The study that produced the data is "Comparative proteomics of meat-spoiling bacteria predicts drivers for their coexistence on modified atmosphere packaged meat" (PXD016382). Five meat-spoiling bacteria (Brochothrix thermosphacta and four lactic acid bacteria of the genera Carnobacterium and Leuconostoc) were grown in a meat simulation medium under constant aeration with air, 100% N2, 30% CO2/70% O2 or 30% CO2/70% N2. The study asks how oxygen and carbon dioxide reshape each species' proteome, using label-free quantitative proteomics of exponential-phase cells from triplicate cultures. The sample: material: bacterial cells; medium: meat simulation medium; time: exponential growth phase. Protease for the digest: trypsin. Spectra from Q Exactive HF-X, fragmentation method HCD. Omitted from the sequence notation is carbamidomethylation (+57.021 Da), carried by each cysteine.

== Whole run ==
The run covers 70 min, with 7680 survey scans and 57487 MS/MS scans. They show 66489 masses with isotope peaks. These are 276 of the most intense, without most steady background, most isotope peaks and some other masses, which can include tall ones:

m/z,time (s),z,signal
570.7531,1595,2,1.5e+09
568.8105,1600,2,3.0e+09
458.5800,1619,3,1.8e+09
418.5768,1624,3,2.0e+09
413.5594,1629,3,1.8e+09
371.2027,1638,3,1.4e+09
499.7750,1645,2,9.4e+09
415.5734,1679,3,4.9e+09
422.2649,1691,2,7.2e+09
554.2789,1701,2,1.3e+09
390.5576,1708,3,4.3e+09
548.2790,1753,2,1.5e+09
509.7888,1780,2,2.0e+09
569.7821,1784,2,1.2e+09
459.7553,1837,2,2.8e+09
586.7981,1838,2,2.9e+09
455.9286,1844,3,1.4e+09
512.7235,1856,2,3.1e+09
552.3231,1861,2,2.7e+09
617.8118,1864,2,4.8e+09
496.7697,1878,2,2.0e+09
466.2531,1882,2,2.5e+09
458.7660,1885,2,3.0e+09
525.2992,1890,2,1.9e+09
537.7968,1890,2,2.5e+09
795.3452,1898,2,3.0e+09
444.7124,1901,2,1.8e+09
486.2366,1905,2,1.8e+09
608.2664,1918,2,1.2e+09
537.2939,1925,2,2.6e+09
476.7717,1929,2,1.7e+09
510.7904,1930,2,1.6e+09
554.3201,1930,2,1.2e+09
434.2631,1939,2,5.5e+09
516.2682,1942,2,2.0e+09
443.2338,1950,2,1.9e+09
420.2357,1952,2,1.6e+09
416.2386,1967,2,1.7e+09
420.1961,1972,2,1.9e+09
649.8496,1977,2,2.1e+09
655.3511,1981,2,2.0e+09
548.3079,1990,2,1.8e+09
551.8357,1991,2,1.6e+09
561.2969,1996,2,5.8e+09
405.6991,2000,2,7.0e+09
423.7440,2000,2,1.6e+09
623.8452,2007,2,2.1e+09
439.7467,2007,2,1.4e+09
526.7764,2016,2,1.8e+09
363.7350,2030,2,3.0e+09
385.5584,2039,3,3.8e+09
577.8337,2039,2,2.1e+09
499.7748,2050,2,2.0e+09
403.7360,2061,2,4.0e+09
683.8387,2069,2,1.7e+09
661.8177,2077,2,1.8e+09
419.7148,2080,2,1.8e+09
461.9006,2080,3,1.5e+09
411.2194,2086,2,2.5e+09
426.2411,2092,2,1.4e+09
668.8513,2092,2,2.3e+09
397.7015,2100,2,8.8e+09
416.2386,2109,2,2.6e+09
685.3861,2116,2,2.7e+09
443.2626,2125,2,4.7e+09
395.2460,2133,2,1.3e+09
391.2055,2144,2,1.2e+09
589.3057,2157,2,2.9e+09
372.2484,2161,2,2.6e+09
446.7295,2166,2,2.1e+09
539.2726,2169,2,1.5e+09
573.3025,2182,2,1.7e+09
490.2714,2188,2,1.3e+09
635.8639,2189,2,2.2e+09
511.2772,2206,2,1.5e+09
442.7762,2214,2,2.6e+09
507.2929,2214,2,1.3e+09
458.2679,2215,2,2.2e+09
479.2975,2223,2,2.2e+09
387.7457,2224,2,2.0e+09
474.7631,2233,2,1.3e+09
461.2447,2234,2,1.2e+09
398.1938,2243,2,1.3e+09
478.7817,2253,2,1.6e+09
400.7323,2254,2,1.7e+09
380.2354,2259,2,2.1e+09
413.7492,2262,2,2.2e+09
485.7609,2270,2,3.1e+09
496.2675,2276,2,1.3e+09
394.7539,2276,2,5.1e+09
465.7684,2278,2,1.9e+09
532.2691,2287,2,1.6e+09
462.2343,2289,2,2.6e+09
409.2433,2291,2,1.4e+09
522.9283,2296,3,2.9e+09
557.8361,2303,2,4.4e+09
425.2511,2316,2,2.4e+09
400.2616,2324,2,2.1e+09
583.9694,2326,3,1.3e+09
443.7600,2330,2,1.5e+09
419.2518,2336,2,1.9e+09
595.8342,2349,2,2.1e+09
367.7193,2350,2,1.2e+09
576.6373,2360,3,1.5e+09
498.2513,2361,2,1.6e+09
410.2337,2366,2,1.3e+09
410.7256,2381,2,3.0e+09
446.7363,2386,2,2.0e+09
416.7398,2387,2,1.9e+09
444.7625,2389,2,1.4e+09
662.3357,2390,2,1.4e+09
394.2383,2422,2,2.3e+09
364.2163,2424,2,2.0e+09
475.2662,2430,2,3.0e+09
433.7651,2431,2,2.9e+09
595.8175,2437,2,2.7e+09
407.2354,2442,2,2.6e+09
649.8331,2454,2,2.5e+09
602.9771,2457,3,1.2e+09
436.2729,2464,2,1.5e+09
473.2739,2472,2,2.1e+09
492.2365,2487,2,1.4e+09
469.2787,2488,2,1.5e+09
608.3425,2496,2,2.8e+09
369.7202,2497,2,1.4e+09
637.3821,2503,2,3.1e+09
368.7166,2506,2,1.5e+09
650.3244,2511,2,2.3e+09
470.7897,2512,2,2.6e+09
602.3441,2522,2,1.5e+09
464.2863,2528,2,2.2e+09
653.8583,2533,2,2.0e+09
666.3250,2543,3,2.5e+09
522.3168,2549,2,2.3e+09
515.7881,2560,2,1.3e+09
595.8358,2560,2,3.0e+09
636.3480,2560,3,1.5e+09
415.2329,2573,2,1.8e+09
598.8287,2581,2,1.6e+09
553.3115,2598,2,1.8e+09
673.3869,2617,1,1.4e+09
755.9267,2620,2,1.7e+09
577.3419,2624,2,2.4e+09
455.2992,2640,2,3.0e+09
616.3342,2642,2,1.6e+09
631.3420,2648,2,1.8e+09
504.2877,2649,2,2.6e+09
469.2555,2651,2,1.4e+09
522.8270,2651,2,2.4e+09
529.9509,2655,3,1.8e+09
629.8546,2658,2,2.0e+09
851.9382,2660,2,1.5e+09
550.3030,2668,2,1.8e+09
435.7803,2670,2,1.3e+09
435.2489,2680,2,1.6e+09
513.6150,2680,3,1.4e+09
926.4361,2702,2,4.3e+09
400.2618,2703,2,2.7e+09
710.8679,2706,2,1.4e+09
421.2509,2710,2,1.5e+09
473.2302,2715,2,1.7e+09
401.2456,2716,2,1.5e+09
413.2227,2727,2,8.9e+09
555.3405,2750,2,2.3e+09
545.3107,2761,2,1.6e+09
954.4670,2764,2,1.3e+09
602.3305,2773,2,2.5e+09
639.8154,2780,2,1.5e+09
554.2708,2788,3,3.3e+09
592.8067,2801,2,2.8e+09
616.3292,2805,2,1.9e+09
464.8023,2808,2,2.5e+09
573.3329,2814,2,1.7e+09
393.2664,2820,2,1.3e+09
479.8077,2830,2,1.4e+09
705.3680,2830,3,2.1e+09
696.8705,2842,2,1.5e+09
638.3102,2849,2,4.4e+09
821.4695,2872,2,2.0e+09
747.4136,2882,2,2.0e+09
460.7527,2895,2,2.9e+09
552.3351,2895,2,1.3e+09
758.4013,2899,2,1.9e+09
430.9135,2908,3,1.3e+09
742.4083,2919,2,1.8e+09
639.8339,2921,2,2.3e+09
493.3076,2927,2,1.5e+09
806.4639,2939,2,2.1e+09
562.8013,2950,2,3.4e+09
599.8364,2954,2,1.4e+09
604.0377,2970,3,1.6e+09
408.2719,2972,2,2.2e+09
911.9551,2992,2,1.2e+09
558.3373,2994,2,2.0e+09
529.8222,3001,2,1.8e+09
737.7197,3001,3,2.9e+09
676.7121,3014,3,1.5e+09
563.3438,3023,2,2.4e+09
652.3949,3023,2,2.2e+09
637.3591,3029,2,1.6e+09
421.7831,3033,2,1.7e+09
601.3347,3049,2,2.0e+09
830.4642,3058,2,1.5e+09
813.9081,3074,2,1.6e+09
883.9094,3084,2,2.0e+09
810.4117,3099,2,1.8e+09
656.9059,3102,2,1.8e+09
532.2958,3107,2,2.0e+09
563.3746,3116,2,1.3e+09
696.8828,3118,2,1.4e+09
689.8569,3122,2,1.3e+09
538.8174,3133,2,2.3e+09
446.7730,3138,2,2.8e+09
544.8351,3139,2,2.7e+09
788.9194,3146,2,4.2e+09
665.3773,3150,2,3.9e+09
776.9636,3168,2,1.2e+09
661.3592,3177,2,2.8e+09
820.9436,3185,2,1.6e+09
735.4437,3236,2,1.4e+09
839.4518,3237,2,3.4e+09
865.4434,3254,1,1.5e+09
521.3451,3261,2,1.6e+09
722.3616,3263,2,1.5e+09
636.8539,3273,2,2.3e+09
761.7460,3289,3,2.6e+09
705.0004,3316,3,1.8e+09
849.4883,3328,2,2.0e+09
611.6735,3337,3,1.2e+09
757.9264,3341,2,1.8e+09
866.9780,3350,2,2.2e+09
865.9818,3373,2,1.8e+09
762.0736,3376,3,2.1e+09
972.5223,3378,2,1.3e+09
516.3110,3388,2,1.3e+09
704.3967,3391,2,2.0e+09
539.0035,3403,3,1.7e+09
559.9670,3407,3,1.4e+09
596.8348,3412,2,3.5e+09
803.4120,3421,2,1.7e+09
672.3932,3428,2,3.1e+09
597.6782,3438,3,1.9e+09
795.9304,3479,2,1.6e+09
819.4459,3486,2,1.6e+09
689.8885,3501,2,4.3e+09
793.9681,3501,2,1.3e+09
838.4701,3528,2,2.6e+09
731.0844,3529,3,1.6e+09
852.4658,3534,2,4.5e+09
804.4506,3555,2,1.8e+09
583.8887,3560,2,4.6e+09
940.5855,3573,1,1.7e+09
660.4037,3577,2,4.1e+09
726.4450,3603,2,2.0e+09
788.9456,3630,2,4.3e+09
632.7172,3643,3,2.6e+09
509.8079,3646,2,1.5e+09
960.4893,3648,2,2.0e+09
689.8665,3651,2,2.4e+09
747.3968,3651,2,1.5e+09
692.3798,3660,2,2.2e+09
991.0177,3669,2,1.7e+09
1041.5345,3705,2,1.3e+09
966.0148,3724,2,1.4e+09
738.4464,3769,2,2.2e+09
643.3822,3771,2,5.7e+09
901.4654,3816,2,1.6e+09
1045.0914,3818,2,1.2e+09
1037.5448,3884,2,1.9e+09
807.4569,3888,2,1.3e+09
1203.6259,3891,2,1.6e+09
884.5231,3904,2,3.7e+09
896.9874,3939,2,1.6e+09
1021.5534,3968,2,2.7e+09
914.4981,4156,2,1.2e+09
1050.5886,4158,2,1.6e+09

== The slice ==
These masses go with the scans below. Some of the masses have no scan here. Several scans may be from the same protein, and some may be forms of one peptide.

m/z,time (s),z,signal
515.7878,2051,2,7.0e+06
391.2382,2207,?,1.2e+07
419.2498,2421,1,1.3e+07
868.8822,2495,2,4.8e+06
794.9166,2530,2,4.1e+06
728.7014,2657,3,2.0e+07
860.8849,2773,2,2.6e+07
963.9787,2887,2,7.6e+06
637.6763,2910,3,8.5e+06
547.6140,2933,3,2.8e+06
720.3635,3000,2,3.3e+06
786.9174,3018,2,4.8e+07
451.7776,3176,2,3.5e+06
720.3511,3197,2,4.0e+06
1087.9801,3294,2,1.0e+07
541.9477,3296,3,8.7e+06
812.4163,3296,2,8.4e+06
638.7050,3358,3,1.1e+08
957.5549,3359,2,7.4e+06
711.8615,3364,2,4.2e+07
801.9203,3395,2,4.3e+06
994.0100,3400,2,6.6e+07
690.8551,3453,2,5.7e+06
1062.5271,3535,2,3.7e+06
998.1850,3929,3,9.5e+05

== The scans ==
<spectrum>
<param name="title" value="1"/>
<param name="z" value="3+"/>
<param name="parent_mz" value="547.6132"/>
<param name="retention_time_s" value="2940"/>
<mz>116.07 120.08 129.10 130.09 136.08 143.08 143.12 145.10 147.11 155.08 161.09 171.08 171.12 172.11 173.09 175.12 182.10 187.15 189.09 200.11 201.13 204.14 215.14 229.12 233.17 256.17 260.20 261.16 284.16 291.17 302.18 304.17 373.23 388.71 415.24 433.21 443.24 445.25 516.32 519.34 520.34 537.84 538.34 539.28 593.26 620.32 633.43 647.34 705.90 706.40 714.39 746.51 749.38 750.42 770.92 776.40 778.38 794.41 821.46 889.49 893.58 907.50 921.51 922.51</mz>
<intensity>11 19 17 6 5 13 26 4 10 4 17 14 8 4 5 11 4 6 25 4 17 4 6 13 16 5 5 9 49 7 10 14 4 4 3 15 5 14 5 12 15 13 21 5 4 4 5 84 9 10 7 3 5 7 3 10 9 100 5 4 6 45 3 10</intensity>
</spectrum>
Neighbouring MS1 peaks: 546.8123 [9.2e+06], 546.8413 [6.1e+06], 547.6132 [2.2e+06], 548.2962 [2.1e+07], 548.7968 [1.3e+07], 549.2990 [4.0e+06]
Top hit: DKGEYVGIDM[Oxidation]DLLR at M+1, 0.30
From: Glutamine ABC transporter substrate-binding protein GlnH (BTBSAS_90038, A0A1D2L6T5), if the peptide is right
Ions assigned: 175.12 y1 | 516.32 y4 | 778.38 y6 | 593.26 b5 | 136.08 imm Y

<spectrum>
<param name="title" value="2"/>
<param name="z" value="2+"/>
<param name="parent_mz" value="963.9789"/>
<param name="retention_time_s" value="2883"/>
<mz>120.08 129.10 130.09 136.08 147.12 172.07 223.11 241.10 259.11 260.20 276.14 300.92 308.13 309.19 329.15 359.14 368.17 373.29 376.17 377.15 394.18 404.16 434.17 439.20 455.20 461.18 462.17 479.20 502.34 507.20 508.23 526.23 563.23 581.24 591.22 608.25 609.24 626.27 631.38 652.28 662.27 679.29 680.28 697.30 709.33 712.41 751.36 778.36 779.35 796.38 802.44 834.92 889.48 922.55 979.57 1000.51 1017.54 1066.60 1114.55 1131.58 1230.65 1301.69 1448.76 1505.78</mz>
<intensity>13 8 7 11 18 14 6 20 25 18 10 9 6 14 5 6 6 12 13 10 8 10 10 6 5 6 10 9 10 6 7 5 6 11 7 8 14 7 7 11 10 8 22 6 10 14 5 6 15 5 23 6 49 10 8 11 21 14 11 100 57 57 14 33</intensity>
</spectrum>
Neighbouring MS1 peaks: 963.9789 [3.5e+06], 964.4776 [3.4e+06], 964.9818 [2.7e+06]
Top hit: GNSYGFAVNQSGNEELLK, 0.99
From: Glutamine ABC transporter substrate-binding protein GlnH (BTBSAS_90038, A0A1D2L6T5)
Ions assigned: 147.12 y1 | 260.20 y2 | 373.29 y3 | 631.38 y5 | 802.44 y7 | 889.48 y8 | 1017.54 y9 | 1131.58 y10 | 1230.65 y11 | 1301.69 y12 | 1448.76 y13 | 1505.78 y14 | 834.92 y15++ | 172.07 b2 | 259.11 b3 | 479.20 b5 | 626.27 b6 | 697.30 b7 | 796.38 b8 | 129.10 y1-H2O | 130.09 y1-NH3 | 1000.51 y9-NH3 | 1114.55 y10-NH3 | 241.10 b3-H2O | 404.16 b4-H2O | 461.18 b5-H2O | 462.17 b5-NH3 | 608.25 b6-H2O | 609.24 b6-NH3 | 679.29 b7-H2O | 680.28 b7-NH3 | 778.36 b8-H2O | 779.35 b8-NH3 | 276.14 internal-GFA | 308.13 internal-SYG | 368.17 internal-YGF | 439.20 internal-YGFA | 455.20 internal-SYGF | 120.08 imm F | 136.08 imm Y

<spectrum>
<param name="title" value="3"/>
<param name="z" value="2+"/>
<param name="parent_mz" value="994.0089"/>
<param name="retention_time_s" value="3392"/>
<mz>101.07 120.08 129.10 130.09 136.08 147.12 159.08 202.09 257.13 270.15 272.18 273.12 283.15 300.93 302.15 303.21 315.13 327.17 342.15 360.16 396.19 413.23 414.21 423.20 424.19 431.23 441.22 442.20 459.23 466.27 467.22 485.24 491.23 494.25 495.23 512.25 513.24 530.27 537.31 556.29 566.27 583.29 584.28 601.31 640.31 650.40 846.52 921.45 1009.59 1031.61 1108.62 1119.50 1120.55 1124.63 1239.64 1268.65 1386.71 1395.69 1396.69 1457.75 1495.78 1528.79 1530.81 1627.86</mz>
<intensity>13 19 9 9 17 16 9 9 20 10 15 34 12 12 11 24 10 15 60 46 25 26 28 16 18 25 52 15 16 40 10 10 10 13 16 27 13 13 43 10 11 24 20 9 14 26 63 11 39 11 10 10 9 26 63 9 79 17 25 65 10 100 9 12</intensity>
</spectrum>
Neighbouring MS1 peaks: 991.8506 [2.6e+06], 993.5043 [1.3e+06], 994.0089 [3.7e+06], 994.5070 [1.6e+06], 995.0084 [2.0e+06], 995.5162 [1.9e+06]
Top hit: TGNSVAAFDDYPVLAYGVK, 0.99
From: Glutamine ABC transporter substrate-binding protein GlnH (BTBSAS_90038, A0A1D2L6T5)
Ions assigned: 147.12 y1 | 303.21 y3 | 466.27 y4 | 537.31 y5 | 650.40 y6 | 846.52 y8 | 1009.59 y9 | 1124.63 y10 | 1239.64 y11 | 1386.71 y12 | 1457.75 y13 | 1528.79 y14 | 1627.86 y15 | 159.08 b2 | 273.12 b3 | 360.16 b4 | 459.23 b5 | 530.27 b6 | 129.10 y1-H2O | 130.09 y1-NH3 | 342.15 b4-H2O | 441.22 b5-H2O | 442.20 b5-NH3 | 512.25 b6-H2O | 513.24 b6-NH3 | 583.29 b7-H2O | 431.23 a5 | 202.09 internal-NS | 120.08 imm F | 136.08 imm Y

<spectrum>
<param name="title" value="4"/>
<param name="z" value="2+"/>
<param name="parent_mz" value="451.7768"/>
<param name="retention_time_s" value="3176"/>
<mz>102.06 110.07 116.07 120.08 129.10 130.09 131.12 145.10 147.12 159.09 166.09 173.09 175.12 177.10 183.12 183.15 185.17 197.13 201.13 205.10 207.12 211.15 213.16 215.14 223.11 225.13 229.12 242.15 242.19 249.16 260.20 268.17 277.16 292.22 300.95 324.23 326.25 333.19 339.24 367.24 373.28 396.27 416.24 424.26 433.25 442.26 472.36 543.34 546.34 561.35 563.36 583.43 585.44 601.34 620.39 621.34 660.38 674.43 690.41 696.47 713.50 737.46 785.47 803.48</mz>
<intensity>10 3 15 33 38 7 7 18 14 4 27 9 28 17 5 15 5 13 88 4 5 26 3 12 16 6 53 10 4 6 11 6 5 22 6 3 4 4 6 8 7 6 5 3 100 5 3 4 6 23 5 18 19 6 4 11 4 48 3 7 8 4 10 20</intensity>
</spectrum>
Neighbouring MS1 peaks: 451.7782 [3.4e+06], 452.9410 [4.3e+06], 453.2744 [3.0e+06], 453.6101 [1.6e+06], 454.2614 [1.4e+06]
Top hit: VEIKPLGF, 0.99
From: Glutamine ABC transporter substrate-binding protein GlnH (BTBSAS_90038, A0A1D2L6T5)
Ions assigned: 166.09 y1 | 223.11 y2 | 433.25 y4 | 561.35 y5 | 674.43 y6 | 803.48 y7 | 229.12 b2 | 737.46 b7 | 205.10 y2-H2O | 785.47 y7-H2O | 201.13 a2 | 183.15 internal-PL-CO | 211.15 internal-PL | 242.19 internal-IK | 268.17 internal-PLG | 339.24 internal-IKP | 396.27 internal-KPLG | 102.06 imm E | 120.08 imm F

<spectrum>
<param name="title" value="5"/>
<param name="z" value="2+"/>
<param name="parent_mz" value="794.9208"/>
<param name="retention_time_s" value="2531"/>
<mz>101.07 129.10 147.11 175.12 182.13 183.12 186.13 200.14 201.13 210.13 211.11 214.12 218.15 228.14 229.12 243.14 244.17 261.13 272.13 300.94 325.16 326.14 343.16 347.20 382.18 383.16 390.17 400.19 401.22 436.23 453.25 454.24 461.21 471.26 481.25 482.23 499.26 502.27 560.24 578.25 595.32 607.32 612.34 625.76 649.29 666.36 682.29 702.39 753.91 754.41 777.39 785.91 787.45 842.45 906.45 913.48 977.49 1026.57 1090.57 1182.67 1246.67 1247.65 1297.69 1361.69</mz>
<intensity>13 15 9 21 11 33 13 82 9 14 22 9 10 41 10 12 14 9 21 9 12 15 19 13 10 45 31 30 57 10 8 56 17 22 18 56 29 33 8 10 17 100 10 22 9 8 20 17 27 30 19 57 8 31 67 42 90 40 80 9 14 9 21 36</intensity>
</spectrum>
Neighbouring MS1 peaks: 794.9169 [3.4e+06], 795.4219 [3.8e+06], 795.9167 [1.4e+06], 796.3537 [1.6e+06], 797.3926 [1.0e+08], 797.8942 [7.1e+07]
Top hit: QVDGVIAGM[Oxidation]SITPER, 0.90
From: Glutamine ABC transporter substrate-binding protein GlnH (BTBSAS_90038, A0A1D2L6T5)
Ions assigned: 175.12 y1 | 401.22 y3 | 502.27 y4 | 702.39 y6 | 906.45 y8 | 977.49 y9 | 1090.57 y10 | 1246.67 y12 | 1361.69 y13 | 228.14 b2 | 343.16 b3 | 400.19 b4 | 499.26 b5 | 612.34 b6 | 842.45 y8-CH4SO | 913.48 y9-CH4SO | 1026.57 y10-CH4SO | 1182.67 y12-CH4SO | 1297.69 y13-CH4SO | 210.13 b2-H2O | 211.11 b2-NH3 | 325.16 b3-H2O | 326.14 b3-NH3 | 382.18 b4-H2O | 383.16 b4-NH3 | 481.25 b5-H2O | 482.23 b5-NH3 | 666.36 b7-NH3 | 101.07 a1 | 200.14 a2 | 471.26 a5 | 785.91 precursor-H2O++ | 183.12 internal-SI-H2O | 201.13 internal-SI | 272.13 internal-VDG

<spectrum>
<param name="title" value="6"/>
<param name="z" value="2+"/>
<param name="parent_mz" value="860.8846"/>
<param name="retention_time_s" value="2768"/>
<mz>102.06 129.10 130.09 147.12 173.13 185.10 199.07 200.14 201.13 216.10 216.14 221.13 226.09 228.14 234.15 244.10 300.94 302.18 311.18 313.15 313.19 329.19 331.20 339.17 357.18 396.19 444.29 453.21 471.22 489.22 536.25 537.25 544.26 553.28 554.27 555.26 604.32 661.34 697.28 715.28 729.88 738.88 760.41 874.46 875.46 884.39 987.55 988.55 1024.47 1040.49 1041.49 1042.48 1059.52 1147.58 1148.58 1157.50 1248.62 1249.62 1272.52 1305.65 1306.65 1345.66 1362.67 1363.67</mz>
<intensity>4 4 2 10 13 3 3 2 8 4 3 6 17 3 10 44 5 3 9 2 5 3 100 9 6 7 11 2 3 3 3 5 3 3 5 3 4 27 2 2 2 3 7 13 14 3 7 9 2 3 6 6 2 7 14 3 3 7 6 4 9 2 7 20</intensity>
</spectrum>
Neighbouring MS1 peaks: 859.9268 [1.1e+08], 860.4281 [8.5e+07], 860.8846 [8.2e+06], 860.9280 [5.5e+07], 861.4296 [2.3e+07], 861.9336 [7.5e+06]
Top hit: TVTFDDSANMYDDVK, 0.90
From: Glutamine ABC transporter substrate-binding protein GlnH (BTBSAS_90038, A0A1D2L6T5)
Ions assigned: 147.12 y1 | 884.39 y7 | 1157.50 y10 | 1272.52 y11 | 201.13 b2 | 302.18 b3 | 129.10 y1-H2O | 130.09 y1-NH3 | 173.13 a2
Probably mixed in: ENLGGTCLNVGCIPSK/2 at m/z 859.93, with 234.15 y2 | 244.10 b2 | 331.20 y3 | 357.18 b3 | 444.29 y4 | 604.32 y5 | 661.34 y6 | 760.41 y7 | 874.46 y8 | 987.55 y9 | 1147.58 y10 | 1248.62 y11 | 1305.65 y12 | 1362.67 y13

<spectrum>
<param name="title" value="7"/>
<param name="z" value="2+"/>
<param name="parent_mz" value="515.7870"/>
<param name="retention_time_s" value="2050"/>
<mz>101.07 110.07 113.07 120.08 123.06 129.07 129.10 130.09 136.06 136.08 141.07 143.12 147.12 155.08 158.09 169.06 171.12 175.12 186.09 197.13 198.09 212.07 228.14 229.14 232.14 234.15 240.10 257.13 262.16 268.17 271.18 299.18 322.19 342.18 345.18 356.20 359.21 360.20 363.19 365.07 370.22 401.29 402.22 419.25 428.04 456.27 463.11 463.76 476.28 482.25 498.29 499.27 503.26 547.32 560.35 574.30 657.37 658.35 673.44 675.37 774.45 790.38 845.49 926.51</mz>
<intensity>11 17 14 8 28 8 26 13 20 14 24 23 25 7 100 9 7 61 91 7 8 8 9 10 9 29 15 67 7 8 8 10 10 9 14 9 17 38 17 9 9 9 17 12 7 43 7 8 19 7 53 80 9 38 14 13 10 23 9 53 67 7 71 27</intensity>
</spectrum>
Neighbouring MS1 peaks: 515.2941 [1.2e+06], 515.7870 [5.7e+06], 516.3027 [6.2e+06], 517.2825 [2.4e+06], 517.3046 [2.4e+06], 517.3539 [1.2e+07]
Top hit: NAAVQALESK, 0.99
From: Glutamine ABC transporter substrate-binding protein GlnH (BTBSAS_90038, A0A1D2L6T5)
Ions assigned: 147.12 y1 | 234.15 y2 | 363.19 y3 | 476.28 y4 | 547.32 y5 | 675.37 y6 | 774.45 y7 | 845.49 y8 | 186.09 b2 | 257.13 b3 | 356.20 b4 | 129.10 y1-H2O | 130.09 y1-NH3 | 345.18 y3-H2O | 657.37 y6-H2O | 658.35 y6-NH3 | 169.06 b2-NH3 | 240.10 b3-NH3 | 158.09 a2 | 229.14 a3 | 143.12 internal-AV-CO | 171.12 internal-AV | 228.14 internal-VQ | 299.18 internal-AVQ | 370.22 internal-AAVQ | 101.07 imm Q

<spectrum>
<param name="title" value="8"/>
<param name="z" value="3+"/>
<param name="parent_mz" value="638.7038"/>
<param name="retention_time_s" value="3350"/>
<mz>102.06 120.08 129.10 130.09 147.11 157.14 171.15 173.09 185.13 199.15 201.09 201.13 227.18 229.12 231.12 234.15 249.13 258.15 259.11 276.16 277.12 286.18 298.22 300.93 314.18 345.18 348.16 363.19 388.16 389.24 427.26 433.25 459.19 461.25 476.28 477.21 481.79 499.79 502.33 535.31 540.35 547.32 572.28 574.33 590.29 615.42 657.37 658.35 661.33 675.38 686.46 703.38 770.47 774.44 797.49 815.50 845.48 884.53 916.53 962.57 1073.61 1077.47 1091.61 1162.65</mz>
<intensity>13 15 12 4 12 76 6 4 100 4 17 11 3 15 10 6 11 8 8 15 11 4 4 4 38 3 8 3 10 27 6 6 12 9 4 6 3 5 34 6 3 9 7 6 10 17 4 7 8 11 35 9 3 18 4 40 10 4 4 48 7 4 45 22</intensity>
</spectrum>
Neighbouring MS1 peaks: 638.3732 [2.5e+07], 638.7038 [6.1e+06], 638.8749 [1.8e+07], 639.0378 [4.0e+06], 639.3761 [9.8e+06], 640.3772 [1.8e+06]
Against scan 7, the neutral mass is about 883.53 Da heavier. Shared peaks include scan 7's y1, y2, y3, y4, y5, y6 and y8.
Top hit: VEIKPLGFNAAVQALESK, 0.99
From: Glutamine ABC transporter substrate-binding protein GlnH (BTBSAS_90038, A0A1D2L6T5)
Ions assigned: 147.11 y1 | 234.15 y2 | 363.19 y3 | 476.28 y4 | 547.32 y5 | 675.38 y6 | 845.48 y8 | 916.53 y9 | 229.12 b2 | 884.53 b8 | 499.79 b9++ | 535.31 b10++ | 129.10 y1-H2O | 130.09 y1-NH3 | 345.18 y3-H2O | 173.09 y3-H2O++ | 657.37 y6-H2O | 658.35 y6-NH3 | 201.13 a2 | 102.06 imm E | 120.08 imm F

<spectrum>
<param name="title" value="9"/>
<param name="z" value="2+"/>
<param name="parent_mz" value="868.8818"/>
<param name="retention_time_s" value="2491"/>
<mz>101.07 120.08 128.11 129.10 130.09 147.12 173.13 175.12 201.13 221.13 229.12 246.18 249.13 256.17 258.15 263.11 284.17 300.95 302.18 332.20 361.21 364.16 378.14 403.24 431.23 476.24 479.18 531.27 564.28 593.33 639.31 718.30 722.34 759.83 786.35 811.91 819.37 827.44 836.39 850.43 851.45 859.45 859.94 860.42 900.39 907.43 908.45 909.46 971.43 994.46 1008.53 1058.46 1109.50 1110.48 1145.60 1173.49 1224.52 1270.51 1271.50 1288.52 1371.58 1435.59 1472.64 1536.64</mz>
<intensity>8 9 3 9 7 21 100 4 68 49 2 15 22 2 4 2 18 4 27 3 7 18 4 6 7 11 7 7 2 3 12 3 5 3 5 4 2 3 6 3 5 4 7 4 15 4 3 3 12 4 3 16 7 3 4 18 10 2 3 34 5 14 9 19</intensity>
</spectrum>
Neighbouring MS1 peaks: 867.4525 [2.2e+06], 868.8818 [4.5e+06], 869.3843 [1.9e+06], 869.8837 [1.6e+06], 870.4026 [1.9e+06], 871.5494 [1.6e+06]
Against scan 6, the neutral mass is about 15.99 Da heavier. Shared peaks include scan 6's b2, b3 and y1. Moved by the same mass: that scan's y7 to 900.39, y10 to 1173.49, y11 to 1288.52.
Top hit: TVTFDDSANM[Oxidation]YDDVK, 0.99
From: Glutamine ABC transporter substrate-binding protein GlnH (BTBSAS_90038, A0A1D2L6T5)
Ions assigned: 147.12 y1 | 246.18 y2 | 361.21 y3 | 476.24 y4 | 639.31 y5 | 786.35 y6 | 900.39 y7 | 971.43 y8 | 1058.46 y9 | 1173.49 y10 | 1288.52 y11 | 1435.59 y12 | 718.30 y12++ | 1536.64 y13 | 201.13 b2 | 302.18 b3 | 129.10 y1-H2O | 130.09 y1-NH3 | 836.39 y7-CH4SO | 907.43 y8-CH4SO | 994.46 y9-CH4SO | 1109.50 y10-CH4SO | 1224.52 y11-CH4SO | 1270.51 y11-H2O | 1271.50 y11-NH3 | 1371.58 y12-CH4SO | 1472.64 y13-CH4SO | 284.17 b3-H2O | 431.23 b4-H2O | 819.37 b8-H2O | 173.13 a2 | 221.13 internal-TF-CO | 249.13 internal-TF | 263.11 internal-FD | 364.16 internal-TFD | 378.14 internal-FDD | 120.08 imm F

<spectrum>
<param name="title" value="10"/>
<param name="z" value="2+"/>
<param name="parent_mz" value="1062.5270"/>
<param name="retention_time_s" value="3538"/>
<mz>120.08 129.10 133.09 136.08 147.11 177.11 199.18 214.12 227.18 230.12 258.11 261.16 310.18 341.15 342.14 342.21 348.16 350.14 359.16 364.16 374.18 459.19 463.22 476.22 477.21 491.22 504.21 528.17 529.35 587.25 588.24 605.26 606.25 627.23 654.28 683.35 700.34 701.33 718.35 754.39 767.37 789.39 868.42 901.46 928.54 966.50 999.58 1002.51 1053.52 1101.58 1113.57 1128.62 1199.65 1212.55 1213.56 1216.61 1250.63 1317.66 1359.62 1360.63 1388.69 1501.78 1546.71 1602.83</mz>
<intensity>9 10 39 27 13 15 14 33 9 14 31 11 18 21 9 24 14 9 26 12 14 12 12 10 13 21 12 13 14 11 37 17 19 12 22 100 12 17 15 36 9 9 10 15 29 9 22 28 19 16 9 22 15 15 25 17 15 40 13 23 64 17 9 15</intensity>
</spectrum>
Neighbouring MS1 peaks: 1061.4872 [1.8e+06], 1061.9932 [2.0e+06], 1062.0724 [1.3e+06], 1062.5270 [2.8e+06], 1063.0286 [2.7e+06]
Top hit: QETYTIATDVTFAPFEYK, 0.99
From: Glutamine ABC transporter substrate-binding protein GlnH (BTBSAS_90038, A0A1D2L6T5)
Ions assigned: 147.11 y1 | 310.18 y2 | 683.35 y5 | 754.39 y6 | 901.46 y7 | 1002.51 y8 | 1101.58 y9 | 1216.61 y10 | 1317.66 y11 | 1388.69 y12 | 1501.78 y13 | 1602.83 y14 | 258.11 b2 | 359.16 b3 | 129.10 y1-H2O | 341.15 b3-H2O | 342.14 b3-NH3 | 504.21 b4-H2O | 605.26 b5-H2O | 606.25 b5-NH3 | 718.35 b6-H2O | 789.39 b7-H2O | 230.12 a2 | 1053.52 precursor-H2O++ | 374.18 internal-PFE | 463.22 internal-DVTF | 120.08 imm F | 136.08 imm Y
Probably mixed in: VNFDTWFSEQTLYDDNK/2 at m/z 1061.49, with 214.12 b2 | 261.16 y2 | 476.22 b4 | 491.22 y4 | 654.28 y5 | 767.37 y6 | 868.42 y7 | 1212.55 y10 | 1359.62 y11

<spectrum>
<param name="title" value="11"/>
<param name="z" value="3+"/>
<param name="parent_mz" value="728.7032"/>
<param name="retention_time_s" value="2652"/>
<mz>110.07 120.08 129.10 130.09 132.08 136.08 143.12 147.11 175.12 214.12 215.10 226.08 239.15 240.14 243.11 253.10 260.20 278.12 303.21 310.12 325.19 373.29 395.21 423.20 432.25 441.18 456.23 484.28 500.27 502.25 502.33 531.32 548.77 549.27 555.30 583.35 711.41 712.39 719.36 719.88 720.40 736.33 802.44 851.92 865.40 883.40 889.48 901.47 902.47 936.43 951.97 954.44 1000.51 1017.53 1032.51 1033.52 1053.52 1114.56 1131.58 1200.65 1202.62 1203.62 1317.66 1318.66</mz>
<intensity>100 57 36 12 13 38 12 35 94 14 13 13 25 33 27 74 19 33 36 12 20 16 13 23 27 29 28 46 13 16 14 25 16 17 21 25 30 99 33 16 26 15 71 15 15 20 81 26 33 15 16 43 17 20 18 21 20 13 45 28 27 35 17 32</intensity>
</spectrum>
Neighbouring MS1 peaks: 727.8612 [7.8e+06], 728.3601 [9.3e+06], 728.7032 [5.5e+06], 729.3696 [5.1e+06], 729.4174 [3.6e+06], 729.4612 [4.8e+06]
Against scan 2, this peptide measures about 257.14 Da heavier. Shared peaks include that scan's y1, y2, y3, y7, y8, y9 and y10. Moved by the same mass: scan 2's b5 to 736.33 (b7 here), b6 to 883.40 (b8 here), b7 to 954.44 (b9 here), b8 to 1053.52 (b10 here).
Top hit: EKGNSYGFAVNQSGNEELLK, 0.99
From: Glutamine ABC transporter substrate-binding protein GlnH (BTBSAS_90038, A0A1D2L6T5)
Ions assigned: 147.11 y1 | 260.20 y2 | 373.29 y3 | 502.33 y4 | 802.44 y7 | 889.48 y8 | 1017.53 y9 | 1131.58 y10 | 736.33 b7 | 883.40 b8 | 954.44 b9 | 1053.52 b10 | 129.10 y1-H2O | 130.09 y1-NH3 | 1000.51 y9-NH3 | 500.27 y9-H2O++ | 1114.56 y10-NH3 | 240.14 b2-H2O | 865.40 b8-H2O | 936.43 b9-H2O | 120.08 imm F | 136.08 imm Y

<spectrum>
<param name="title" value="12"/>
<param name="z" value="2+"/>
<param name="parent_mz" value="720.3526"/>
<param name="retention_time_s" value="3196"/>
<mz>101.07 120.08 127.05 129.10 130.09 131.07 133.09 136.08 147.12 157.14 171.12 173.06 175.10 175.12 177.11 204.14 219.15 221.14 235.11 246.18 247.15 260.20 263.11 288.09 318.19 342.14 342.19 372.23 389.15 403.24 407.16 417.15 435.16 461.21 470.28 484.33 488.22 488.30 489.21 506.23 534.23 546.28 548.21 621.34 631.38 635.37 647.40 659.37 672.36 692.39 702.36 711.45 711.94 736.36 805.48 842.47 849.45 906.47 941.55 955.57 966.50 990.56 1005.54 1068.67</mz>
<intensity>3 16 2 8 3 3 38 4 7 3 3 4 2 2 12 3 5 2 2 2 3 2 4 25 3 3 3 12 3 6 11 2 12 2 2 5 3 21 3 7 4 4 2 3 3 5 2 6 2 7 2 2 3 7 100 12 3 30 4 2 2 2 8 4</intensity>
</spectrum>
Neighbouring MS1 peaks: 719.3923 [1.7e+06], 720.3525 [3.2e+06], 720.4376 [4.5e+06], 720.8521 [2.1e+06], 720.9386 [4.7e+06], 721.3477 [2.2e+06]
Top hit: N[Deamidated]GDFVGIDM[Oxidation]DIVK, 0.98
From: Glutamine ABC transporter substrate-binding protein GlnH (BTBSAS_90038, A0A1D2L6T5)
Ions assigned: 147.12 y1 | 246.18 y2 | 621.34 y5 | 736.36 y6 | 849.45 y7 | 906.47 y8 | 1005.54 y9 | 173.06 b2 | 288.09 b3 | 435.16 b4 | 534.23 b5 | 129.10 y1-H2O | 130.09 y1-NH3 | 672.36 y6-CH4SO | 842.47 y8-CH4SO | 941.55 y9-CH4SO | 417.15 b4-H2O | 407.16 a4 | 506.23 a5 | 120.08 imm F

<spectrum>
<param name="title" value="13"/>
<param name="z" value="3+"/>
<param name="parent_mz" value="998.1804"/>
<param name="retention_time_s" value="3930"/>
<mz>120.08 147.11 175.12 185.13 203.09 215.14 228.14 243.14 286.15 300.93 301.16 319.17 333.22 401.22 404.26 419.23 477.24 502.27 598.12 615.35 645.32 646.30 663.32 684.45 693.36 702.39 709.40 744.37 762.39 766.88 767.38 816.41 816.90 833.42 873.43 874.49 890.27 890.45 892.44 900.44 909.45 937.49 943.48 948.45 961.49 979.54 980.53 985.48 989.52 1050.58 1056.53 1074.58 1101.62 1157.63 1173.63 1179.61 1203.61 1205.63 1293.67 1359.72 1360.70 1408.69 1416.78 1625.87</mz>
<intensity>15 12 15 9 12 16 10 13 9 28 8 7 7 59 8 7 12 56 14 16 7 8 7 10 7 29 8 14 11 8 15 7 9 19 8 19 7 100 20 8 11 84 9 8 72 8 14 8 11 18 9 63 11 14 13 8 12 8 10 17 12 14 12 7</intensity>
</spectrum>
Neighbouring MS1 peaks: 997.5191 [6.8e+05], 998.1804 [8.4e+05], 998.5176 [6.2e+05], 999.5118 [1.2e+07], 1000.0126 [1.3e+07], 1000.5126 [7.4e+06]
Top hit: SVGFNSAVQALESNQVDAVIAGMSITPER at M+2, 0.65 or SVGFNSAVQALESN[Deamidated]QVDAVIAGMSITPER at M+1, 0.15
From: Glutamine ABC transporter substrate-binding protein GlnH (BTBSAS_90038, A0A1D2L6T5), if the peptide is right
Ions assigned, taking the likeliest candidate: 175.12 y1 | 401.22 y3 | 502.27 y4 | 615.35 y5 | 702.39 y6 | 833.42 y7 | 1173.63 y11 | 1359.72 y13 | 663.32 b7 | 762.39 b8 | 890.45 b9 | 961.49 b10 | 1074.58 b11 | 1203.61 b12 | 816.41 y7-NH3 | 943.48 y9-H2O | 645.32 b7-H2O | 646.30 b7-NH3 | 744.37 b8-H2O | 873.43 b9-NH3 | 185.13 internal-AL | 215.14 internal-IT | 228.14 internal-VQ | 243.14 internal-LE | 286.15 internal-VDA | 120.08 imm F

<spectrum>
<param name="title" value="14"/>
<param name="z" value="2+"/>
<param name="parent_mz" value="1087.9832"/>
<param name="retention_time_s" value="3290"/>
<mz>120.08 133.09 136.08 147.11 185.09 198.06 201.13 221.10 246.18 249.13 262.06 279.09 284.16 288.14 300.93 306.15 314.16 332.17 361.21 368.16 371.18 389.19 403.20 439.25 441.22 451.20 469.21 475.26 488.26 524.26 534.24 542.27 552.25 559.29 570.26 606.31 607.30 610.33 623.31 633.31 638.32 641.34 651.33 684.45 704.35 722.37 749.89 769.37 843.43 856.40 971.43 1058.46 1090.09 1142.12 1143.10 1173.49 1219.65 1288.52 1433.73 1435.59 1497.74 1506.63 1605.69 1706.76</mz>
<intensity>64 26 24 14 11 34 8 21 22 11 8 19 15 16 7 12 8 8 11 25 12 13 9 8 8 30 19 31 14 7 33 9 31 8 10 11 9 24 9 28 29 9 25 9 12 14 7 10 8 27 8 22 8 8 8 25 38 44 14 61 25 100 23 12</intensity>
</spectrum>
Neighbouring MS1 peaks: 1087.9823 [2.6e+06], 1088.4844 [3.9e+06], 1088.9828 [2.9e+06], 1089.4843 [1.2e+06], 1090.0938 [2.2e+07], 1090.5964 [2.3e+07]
Top hit: YGFTTVAFDDSDSMYNDVK, 0.99
From: Glutamine ABC transporter substrate-binding protein GlnH (BTBSAS_90038, A0A1D2L6T5)
Ions assigned: 147.11 y1 | 246.18 y2 | 361.21 y3 | 475.26 y4 | 638.32 y5 | 769.37 y6 | 856.40 y7 | 971.43 y8 | 1058.46 y9 | 1173.49 y10 | 1288.52 y11 | 1435.59 y12 | 1506.63 y13 | 1605.69 y14 | 1706.76 y15 | 221.10 b2 | 368.16 b3 | 469.21 b4 | 570.26 b5 | 451.20 b4-H2O | 552.25 b5-H2O | 651.33 b6-H2O | 722.37 b7-H2O | 441.22 a4 | 542.27 a5 | 201.13 internal-TV | 249.13 internal-FT | 288.14 internal-GFT-H2O | 306.15 internal-GFT | 120.08 imm F | 136.08 imm Y

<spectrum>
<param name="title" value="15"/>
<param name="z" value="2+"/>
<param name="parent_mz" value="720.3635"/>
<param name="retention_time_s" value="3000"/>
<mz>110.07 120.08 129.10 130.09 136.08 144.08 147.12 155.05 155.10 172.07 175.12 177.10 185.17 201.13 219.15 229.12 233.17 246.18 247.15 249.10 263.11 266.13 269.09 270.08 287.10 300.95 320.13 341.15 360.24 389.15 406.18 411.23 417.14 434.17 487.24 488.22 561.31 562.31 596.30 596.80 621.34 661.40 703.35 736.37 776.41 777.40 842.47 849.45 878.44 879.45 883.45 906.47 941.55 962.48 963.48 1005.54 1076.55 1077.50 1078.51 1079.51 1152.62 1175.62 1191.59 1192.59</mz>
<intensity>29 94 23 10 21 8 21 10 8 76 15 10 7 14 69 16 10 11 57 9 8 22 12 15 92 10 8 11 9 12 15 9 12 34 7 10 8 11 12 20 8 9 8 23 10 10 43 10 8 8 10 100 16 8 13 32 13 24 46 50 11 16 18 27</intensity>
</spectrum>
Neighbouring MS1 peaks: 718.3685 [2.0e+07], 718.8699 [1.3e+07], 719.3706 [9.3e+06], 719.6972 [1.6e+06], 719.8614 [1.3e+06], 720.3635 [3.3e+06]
Top hit: NGDFVGIDM[Oxidation]DIVK at M+1, 0.99
From: Glutamine ABC transporter substrate-binding protein GlnH (BTBSAS_90038, A0A1D2L6T5)
Ions assigned: 147.12 y1 | 246.18 y2 | 621.34 y5 | 736.37 y6 | 849.45 y7 | 906.47 y8 | 1005.54 y9 | 1152.62 y10 | 172.07 b2 | 287.10 b3 | 434.17 b4 | 703.35 b7 | 129.10 y1-H2O | 130.09 y1-NH3 | 842.47 y8-CH4SO | 941.55 y9-CH4SO | 155.05 b2-NH3 | 269.09 b3-H2O | 270.08 b3-NH3 | 417.14 b4-NH3 | 144.08 a2 | 406.18 a4 | 201.13 internal-ID-CO | 219.15 internal-FV-CO | 229.12 internal-ID | 247.15 internal-FV | 263.11 internal-DF | 320.13 internal-GDF | 120.08 imm F

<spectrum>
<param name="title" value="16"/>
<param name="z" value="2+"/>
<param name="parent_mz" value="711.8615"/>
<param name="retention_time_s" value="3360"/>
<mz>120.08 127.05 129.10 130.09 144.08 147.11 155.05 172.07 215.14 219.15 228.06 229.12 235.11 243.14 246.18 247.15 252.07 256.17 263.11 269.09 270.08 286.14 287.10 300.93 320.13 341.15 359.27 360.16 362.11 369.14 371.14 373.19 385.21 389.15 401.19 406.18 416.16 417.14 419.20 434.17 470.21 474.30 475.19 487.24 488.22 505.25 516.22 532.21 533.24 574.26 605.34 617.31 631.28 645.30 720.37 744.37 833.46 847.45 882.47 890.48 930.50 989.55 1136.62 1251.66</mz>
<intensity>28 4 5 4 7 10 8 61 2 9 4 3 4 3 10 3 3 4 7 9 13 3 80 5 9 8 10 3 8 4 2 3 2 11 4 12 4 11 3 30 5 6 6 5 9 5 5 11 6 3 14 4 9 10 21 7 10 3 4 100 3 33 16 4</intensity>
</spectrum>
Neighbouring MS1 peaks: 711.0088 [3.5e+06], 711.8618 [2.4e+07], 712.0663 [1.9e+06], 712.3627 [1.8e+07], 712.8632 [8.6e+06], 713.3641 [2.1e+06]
Top hit: NGDFVGIDMDIVK, 0.99
From: Glutamine ABC transporter substrate-binding protein GlnH (BTBSAS_90038, A0A1D2L6T5)
Ions assigned: 147.11 y1 | 246.18 y2 | 359.27 y3 | 474.30 y4 | 605.34 y5 | 720.37 y6 | 833.46 y7 | 890.48 y8 | 989.55 y9 | 1136.62 y10 | 172.07 b2 | 287.10 b3 | 434.17 b4 | 533.24 b5 | 129.10 y1-H2O | 130.09 y1-NH3 | 155.05 b2-NH3 | 269.09 b3-H2O | 270.08 b3-NH3 | 416.16 b4-H2O | 417.14 b4-NH3 | 516.22 b5-NH3 | 144.08 a2 | 406.18 a4 | 505.25 a5 | 219.15 internal-FV-CO | 229.12 internal-ID | 235.11 internal-DF-CO | 247.15 internal-FV | 263.11 internal-DF | 286.14 internal-GID | 320.13 internal-GDF | 360.16 internal-IDM | 362.11 internal-DMD | 385.21 internal-VGID | 419.20 internal-GDFV | 475.19 internal-IDMD | 120.08 imm F

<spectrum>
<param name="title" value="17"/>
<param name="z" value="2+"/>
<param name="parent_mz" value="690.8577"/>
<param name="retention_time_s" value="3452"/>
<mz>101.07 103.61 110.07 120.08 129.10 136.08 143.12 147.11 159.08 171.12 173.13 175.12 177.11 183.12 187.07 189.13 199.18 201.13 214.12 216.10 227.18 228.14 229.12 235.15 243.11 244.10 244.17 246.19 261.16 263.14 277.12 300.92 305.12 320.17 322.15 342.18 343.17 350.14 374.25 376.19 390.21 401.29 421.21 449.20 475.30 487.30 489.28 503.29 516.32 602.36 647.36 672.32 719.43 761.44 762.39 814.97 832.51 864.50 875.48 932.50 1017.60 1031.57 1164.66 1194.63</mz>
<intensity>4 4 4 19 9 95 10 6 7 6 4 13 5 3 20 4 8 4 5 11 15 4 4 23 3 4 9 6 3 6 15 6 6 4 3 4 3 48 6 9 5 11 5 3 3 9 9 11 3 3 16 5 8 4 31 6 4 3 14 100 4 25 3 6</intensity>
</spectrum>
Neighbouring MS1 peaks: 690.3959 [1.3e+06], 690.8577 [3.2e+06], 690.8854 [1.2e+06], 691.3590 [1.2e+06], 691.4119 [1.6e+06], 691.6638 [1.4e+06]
Top hit: GEYVGIDMDLLR, 0.99
From: Glutamine ABC transporter substrate-binding protein GlnH (BTBSAS_90038, A0A1D2L6T5)
Ions assigned: 175.12 y1 | 401.29 y3 | 516.32 y4 | 647.36 y5 | 762.39 y6 | 875.48 y7 | 932.50 y8 | 1031.57 y9 | 1194.63 y10 | 187.07 b2 | 350.14 b3 | 159.08 a2 | 322.15 a3 | 143.12 internal-GI-CO | 171.12 internal-GI | 199.18 internal-LL-CO | 201.13 internal-ID-CO | 227.18 internal-LL | 229.12 internal-ID | 235.15 internal-YV-CO | 263.14 internal-YV | 320.17 internal-YVG | 136.08 imm Y

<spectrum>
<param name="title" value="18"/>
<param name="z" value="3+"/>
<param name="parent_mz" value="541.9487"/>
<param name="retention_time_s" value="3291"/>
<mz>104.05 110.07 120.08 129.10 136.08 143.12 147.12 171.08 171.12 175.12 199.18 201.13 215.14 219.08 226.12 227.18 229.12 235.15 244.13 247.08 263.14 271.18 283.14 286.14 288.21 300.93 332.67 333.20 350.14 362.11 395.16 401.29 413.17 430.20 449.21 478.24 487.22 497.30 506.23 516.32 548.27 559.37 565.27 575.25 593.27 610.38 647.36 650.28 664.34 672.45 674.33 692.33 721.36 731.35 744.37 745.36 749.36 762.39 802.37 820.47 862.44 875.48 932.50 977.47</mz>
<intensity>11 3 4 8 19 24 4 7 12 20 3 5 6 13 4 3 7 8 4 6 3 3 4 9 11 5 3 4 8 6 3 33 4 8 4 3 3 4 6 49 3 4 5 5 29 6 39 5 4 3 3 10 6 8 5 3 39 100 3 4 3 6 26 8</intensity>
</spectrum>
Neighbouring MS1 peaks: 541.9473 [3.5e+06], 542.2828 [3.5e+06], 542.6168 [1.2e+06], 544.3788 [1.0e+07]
Relative to scan 17, the neutral mass is about 243.12 Da heavier. The peaks in common include that scan's y1, y3, y4, y5, y6, y7 and y8. Moved by the same mass: that scan's b2 to 430.20 (b4 here), b3 to 593.27 (b5 here).
Top hit: DKGEYVGIDMDLLR, 0.99
From: Glutamine ABC transporter substrate-binding protein GlnH (BTBSAS_90038, A0A1D2L6T5)
Ions assigned: 175.12 y1 | 288.21 y2 | 401.29 y3 | 516.32 y4 | 647.36 y5 | 762.39 y6 | 875.48 y7 | 932.50 y8 | 244.13 b2 | 430.20 b4 | 593.27 b5 | 692.33 b6 | 749.36 b7 | 862.44 b8 | 977.47 b9 | 271.18 y2-NH3 | 745.36 y6-NH3 | 226.12 b2-H2O | 283.14 b3-H2O | 413.17 b4-NH3 | 575.25 b5-H2O | 674.33 b6-H2O | 731.35 b7-H2O | 565.27 a5 | 664.34 a6 | 721.36 a7 | 143.12 internal-GI-CO | 171.12 internal-GI | 199.18 internal-LL-CO | 201.13 internal-ID-CO | 219.08 internal-DM-CO | 227.18 internal-LL | 229.12 internal-ID | 235.15 internal-YV-CO | 247.08 internal-DM | 263.14 internal-YV | 286.14 internal-GID | 350.14 internal-GEY | 362.11 internal-DMD | 449.21 internal-GEYV | 478.24 internal-KGEY | 104.05 imm M | 136.08 imm Y

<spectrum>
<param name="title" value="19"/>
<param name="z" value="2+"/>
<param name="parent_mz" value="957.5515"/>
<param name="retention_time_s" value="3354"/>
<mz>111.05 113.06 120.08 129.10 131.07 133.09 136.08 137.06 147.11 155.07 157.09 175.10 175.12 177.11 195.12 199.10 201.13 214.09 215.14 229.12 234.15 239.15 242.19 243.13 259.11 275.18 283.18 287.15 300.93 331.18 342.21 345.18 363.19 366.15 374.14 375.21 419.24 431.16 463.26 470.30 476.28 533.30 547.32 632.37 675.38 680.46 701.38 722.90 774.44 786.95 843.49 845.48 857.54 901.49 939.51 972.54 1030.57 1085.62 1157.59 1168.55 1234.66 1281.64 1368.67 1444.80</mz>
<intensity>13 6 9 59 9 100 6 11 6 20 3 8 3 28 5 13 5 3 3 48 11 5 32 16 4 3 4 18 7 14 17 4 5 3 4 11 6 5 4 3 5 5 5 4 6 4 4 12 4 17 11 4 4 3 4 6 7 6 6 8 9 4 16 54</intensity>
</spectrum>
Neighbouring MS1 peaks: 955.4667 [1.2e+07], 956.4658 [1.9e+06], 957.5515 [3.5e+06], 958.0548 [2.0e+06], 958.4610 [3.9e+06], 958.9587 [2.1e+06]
The same neutral mass as scan 8, in a different charge state and at about the same time. Shared peaks include scan 8's b2, y1, y2, y3, y4, y5, y6 and y8.
Top hit: VEIKPLGFNAAVQALESK, 0.99
From: Glutamine ABC transporter substrate-binding protein GlnH (BTBSAS_90038, A0A1D2L6T5)
Ions assigned: 147.11 y1 | 234.15 y2 | 363.19 y3 | 476.28 y4 | 547.32 y5 | 675.38 y6 | 774.44 y7 | 845.48 y8 | 1030.57 y10 | 1234.66 y12 | 1444.80 y14 | 722.90 y14++ | 786.95 y15++ | 843.49 y16++ | 229.12 b2 | 342.21 b3 | 470.30 b4 | 129.10 y1-H2O | 345.18 y3-H2O | 201.13 a2 | 120.08 imm F
Probably mixed in: EFDGVSLDEYEVGSEIK/2 at m/z 958.45, with 533.30 y5 | 632.37 y6 | 1168.55 y10 | 1281.64 y11 | 1368.67 y12

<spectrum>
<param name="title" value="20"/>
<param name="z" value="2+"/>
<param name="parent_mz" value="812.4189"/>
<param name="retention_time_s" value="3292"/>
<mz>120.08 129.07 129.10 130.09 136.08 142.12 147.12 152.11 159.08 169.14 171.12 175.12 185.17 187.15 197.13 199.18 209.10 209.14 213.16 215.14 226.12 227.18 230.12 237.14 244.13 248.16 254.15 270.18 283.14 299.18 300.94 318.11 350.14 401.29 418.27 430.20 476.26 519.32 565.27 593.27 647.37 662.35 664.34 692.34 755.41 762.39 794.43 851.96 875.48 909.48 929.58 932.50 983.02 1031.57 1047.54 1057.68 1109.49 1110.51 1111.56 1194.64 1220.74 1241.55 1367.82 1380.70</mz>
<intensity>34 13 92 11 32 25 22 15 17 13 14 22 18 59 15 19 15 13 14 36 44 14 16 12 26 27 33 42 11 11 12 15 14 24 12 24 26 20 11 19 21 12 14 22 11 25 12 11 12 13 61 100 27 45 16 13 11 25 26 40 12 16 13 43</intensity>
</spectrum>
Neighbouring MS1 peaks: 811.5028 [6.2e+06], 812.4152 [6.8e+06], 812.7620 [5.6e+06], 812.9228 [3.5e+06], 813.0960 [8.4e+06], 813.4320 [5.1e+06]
The same neutral mass as scan 18, at another charge and at about the same time. Shared peaks include that scan's b4, b5, b6, y1, y5, y6, y7 and y8.
Top hit: DKGEYVGIDMDLLR, 0.99
From: Glutamine ABC transporter substrate-binding protein GlnH (BTBSAS_90038, A0A1D2L6T5)
Ions assigned: 175.12 y1 | 647.37 y5 | 762.39 y6 | 875.48 y7 | 932.50 y8 | 1031.57 y9 | 1194.64 y10 | 662.35 y11++ | 1380.70 y12 | 244.13 b2 | 430.20 b4 | 593.27 b5 | 692.34 b6 | 226.12 b2-H2O | 283.14 b3-H2O | 565.27 a5 | 664.34 a6 | 270.18 internal-VGI | 350.14 internal-GEY | 136.08 imm Y

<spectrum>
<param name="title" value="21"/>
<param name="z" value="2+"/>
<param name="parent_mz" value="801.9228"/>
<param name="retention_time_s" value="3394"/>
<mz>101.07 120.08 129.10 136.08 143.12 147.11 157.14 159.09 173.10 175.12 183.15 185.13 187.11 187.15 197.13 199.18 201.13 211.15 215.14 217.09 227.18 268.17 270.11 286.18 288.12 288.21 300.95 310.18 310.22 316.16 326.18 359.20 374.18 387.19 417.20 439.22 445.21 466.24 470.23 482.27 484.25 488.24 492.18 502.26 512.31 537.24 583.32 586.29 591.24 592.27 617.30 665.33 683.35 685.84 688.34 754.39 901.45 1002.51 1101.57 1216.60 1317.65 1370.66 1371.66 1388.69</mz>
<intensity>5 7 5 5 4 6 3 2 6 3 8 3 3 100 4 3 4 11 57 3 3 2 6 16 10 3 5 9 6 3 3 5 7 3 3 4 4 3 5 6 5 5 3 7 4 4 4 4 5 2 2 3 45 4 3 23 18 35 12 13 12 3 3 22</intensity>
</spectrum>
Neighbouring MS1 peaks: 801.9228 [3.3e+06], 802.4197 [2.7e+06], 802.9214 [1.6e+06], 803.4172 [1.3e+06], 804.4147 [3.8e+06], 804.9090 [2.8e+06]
Relative to scan 10, this peptide measures about 521.21 Da lighter. Shared peaks include scan 10's y5, y6, y7, y8, y9, y10, y11 and y12.
Top hit: TIATDVTFAPFEYK, 0.99
From: Glutamine ABC transporter substrate-binding protein GlnH (BTBSAS_90038, A0A1D2L6T5)
Ions assigned: 147.11 y1 | 310.18 y2 | 439.22 y3 | 586.29 y4 | 683.35 y5 | 754.39 y6 | 901.45 y7 | 1002.51 y8 | 1101.57 y9 | 1216.60 y10 | 1317.65 y11 | 1388.69 y12 | 215.14 b2 | 286.18 b3 | 502.26 b5 | 129.10 y1-H2O | 665.33 y5-H2O | 1371.66 y12-NH3 | 685.84 y12-H2O++ | 197.13 b2-H2O | 268.17 b3-H2O | 484.25 b5-H2O | 583.32 b6-H2O | 187.15 a2 | 157.14 internal-IA-CO | 173.10 internal-AT | 185.13 internal-IA | 201.13 internal-VT | 217.09 internal-TD | 270.11 internal-ATD-H2O | 288.12 internal-ATD | 316.16 internal-TDV | 374.18 internal-PFE | 387.19 internal-ATDV | 417.20 internal-TDVT | 445.21 internal-APFE | 537.24 internal-PFEY | 120.08 imm F | 136.08 imm Y

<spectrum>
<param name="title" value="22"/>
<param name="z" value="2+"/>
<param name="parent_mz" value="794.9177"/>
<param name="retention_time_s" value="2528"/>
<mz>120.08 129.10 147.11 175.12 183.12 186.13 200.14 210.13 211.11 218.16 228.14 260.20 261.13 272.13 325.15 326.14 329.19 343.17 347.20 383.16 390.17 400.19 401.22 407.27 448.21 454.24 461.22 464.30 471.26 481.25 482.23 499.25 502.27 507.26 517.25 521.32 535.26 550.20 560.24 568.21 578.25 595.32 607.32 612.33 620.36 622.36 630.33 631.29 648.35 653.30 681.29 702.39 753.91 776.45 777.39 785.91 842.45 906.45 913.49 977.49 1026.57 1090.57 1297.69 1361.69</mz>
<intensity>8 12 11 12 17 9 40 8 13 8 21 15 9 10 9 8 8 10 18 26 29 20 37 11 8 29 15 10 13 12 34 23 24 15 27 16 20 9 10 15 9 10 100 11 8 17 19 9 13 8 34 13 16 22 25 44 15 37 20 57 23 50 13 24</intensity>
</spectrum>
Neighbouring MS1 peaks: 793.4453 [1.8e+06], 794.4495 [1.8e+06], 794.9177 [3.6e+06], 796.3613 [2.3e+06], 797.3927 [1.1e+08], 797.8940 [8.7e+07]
Same precursor as scan 5 and at about the same time. Shared peaks include scan 5's y1, y3, y4, y6, y8, y9, y10 and y13.
Top hit: QVDGVIAGM[Oxidation]SITPER, 0.99
From: Glutamine ABC transporter substrate-binding protein GlnH (BTBSAS_90038, A0A1D2L6T5)
Ions assigned: 175.12 y1 | 401.22 y3 | 502.27 y4 | 702.39 y6 | 906.45 y8 | 977.49 y9 | 1090.57 y10 | 595.32 y11++ | 1361.69 y13 | 228.14 b2 | 343.17 b3 | 400.19 b4 | 499.25 b5 | 842.45 y8-CH4SO | 913.49 y9-CH4SO | 1026.57 y10-CH4SO | 1297.69 y13-CH4SO | 210.13 b2-H2O | 211.11 b2-NH3 | 325.15 b3-H2O | 326.14 b3-NH3 | 383.16 b4-NH3 | 481.25 b5-H2O | 482.23 b5-NH3 | 200.14 a2 | 471.26 a5 | 785.91 precursor-H2O++ | 272.13 internal-VDG

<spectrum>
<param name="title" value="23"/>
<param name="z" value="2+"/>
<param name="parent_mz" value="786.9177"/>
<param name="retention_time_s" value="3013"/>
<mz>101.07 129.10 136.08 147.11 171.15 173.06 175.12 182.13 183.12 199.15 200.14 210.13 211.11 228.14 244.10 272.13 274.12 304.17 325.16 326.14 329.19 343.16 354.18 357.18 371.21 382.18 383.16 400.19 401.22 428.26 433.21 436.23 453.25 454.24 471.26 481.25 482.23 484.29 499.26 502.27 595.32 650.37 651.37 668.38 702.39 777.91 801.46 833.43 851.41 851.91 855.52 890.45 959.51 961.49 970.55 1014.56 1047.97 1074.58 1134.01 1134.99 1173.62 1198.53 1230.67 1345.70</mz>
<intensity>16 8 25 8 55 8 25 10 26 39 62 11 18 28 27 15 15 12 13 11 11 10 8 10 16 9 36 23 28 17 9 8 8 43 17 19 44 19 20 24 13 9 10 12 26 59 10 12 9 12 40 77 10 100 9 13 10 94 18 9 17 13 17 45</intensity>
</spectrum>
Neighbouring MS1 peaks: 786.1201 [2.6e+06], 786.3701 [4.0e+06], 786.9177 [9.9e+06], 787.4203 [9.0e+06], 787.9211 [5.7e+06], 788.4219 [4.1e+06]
Against scan 22, the neutral mass is about 16.00 Da lighter. Shared peaks include scan 22's b2, b3, b4, b5, y1, y3, y4 and y6. Moved by the same mass: that scan's y8 to 890.45, y9 to 961.49, y10 to 1074.58, y13 to 1345.70.
Top hit: QVDGVIAGMSITPER, 0.99
From: Glutamine ABC transporter substrate-binding protein GlnH (BTBSAS_90038, A0A1D2L6T5)
Ions assigned: 175.12 y1 | 304.17 y2 | 401.22 y3 | 502.27 y4 | 702.39 y6 | 833.43 y7 | 890.45 y8 | 961.49 y9 | 481.25 y9++ | 1074.58 y10 | 1230.67 y12 | 1345.70 y13 | 228.14 b2 | 343.16 b3 | 400.19 b4 | 499.26 b5 | 210.13 b2-H2O | 211.11 b2-NH3 | 325.16 b3-H2O | 326.14 b3-NH3 | 382.18 b4-H2O | 383.16 b4-NH3 | 482.23 b5-NH3 | 595.32 b6-NH3 | 101.07 a1 | 200.14 a2 | 471.26 a5 | 777.91 precursor-H2O++ | 173.06 internal-DG | 272.13 internal-VDG

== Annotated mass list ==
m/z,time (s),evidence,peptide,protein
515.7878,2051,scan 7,NAAVQALESK,Glutamine ABC transporter substrate-binding protein GlnH (A0A1D2L6T5)
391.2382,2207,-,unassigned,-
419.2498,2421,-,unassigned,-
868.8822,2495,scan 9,TVTFDDSANM[Oxidation]YDDVK,Glutamine ABC transporter substrate-binding protein GlnH (A0A1D2L6T5)
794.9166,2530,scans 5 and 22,QVDGVIAGM[Oxidation]SITPER,Glutamine ABC transporter substrate-binding protein GlnH (A0A1D2L6T5)
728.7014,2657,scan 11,EKGNSYGFAVNQSGNEELLK,Glutamine ABC transporter substrate-binding protein GlnH (A0A1D2L6T5)
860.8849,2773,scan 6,TVTFDDSANMYDDVK,Glutamine ABC transporter substrate-binding protein GlnH (A0A1D2L6T5)
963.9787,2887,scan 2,GNSYGFAVNQSGNEELLK,Glutamine ABC transporter substrate-binding protein GlnH (A0A1D2L6T5)
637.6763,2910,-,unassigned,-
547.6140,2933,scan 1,DKGEYVGIDM[Oxidation]DLLR at M+1 (only a guess),"Glutamine ABC transporter substrate-binding protein GlnH (A0A1D2L6T5), if the peptide is right"
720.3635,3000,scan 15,NGDFVGIDM[Oxidation]DIVK at M+1,Glutamine ABC transporter substrate-binding protein GlnH (A0A1D2L6T5)
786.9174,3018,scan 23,QVDGVIAGMSITPER,Glutamine ABC transporter substrate-binding protein GlnH (A0A1D2L6T5)
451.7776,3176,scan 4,VEIKPLGF,Glutamine ABC transporter substrate-binding protein GlnH (A0A1D2L6T5)
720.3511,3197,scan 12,N[Deamidated]GDFVGIDM[Oxidation]DIVK,Glutamine ABC transporter substrate-binding protein GlnH (A0A1D2L6T5)
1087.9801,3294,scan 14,YGFTTVAFDDSDSMYNDVK,Glutamine ABC transporter substrate-binding protein GlnH (A0A1D2L6T5)
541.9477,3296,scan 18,DKGEYVGIDMDLLR,Glutamine ABC transporter substrate-binding protein GlnH (A0A1D2L6T5)
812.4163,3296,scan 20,DKGEYVGIDMDLLR,Glutamine ABC transporter substrate-binding protein GlnH (A0A1D2L6T5)
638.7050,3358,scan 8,VEIKPLGFNAAVQALESK,Glutamine ABC transporter substrate-binding protein GlnH (A0A1D2L6T5)
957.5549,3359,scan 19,VEIKPLGFNAAVQALESK,Glutamine ABC transporter substrate-binding protein GlnH (A0A1D2L6T5)
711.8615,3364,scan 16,NGDFVGIDMDIVK,Glutamine ABC transporter substrate-binding protein GlnH (A0A1D2L6T5)
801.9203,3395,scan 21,TIATDVTFAPFEYK,Glutamine ABC transporter substrate-binding protein GlnH (A0A1D2L6T5)
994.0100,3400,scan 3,TGNSVAAFDDYPVLAYGVK,Glutamine ABC transporter substrate-binding protein GlnH (A0A1D2L6T5)
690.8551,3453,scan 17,GEYVGIDMDLLR,Glutamine ABC transporter substrate-binding protein GlnH (A0A1D2L6T5)
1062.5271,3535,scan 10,QETYTIATDVTFAPFEYK,Glutamine ABC transporter substrate-binding protein GlnH (A0A1D2L6T5)
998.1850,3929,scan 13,SVGFNSAVQALESNQVDAVIAGMSITPER at M+2 (uncertain),"Glutamine ABC transporter substrate-binding protein GlnH (A0A1D2L6T5), if the peptide is right"

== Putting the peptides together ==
- Scans 2, 3, 4, 5, 6, 7, 8, 9, 10, 11, 12, 14, 15, 16, 17, 18, 19, 20, 21, 22 and 23: 14 peptides of Glutamine ABC transporter substrate-binding protein GlnH (BTBSAS_90038, A0A1D2L6T5). These scans cover residues 32-63, 73-105, 165-198, 210-229, 287-299 and 397-415 of its 720 residues. Scans 1 and 13 may belong here too.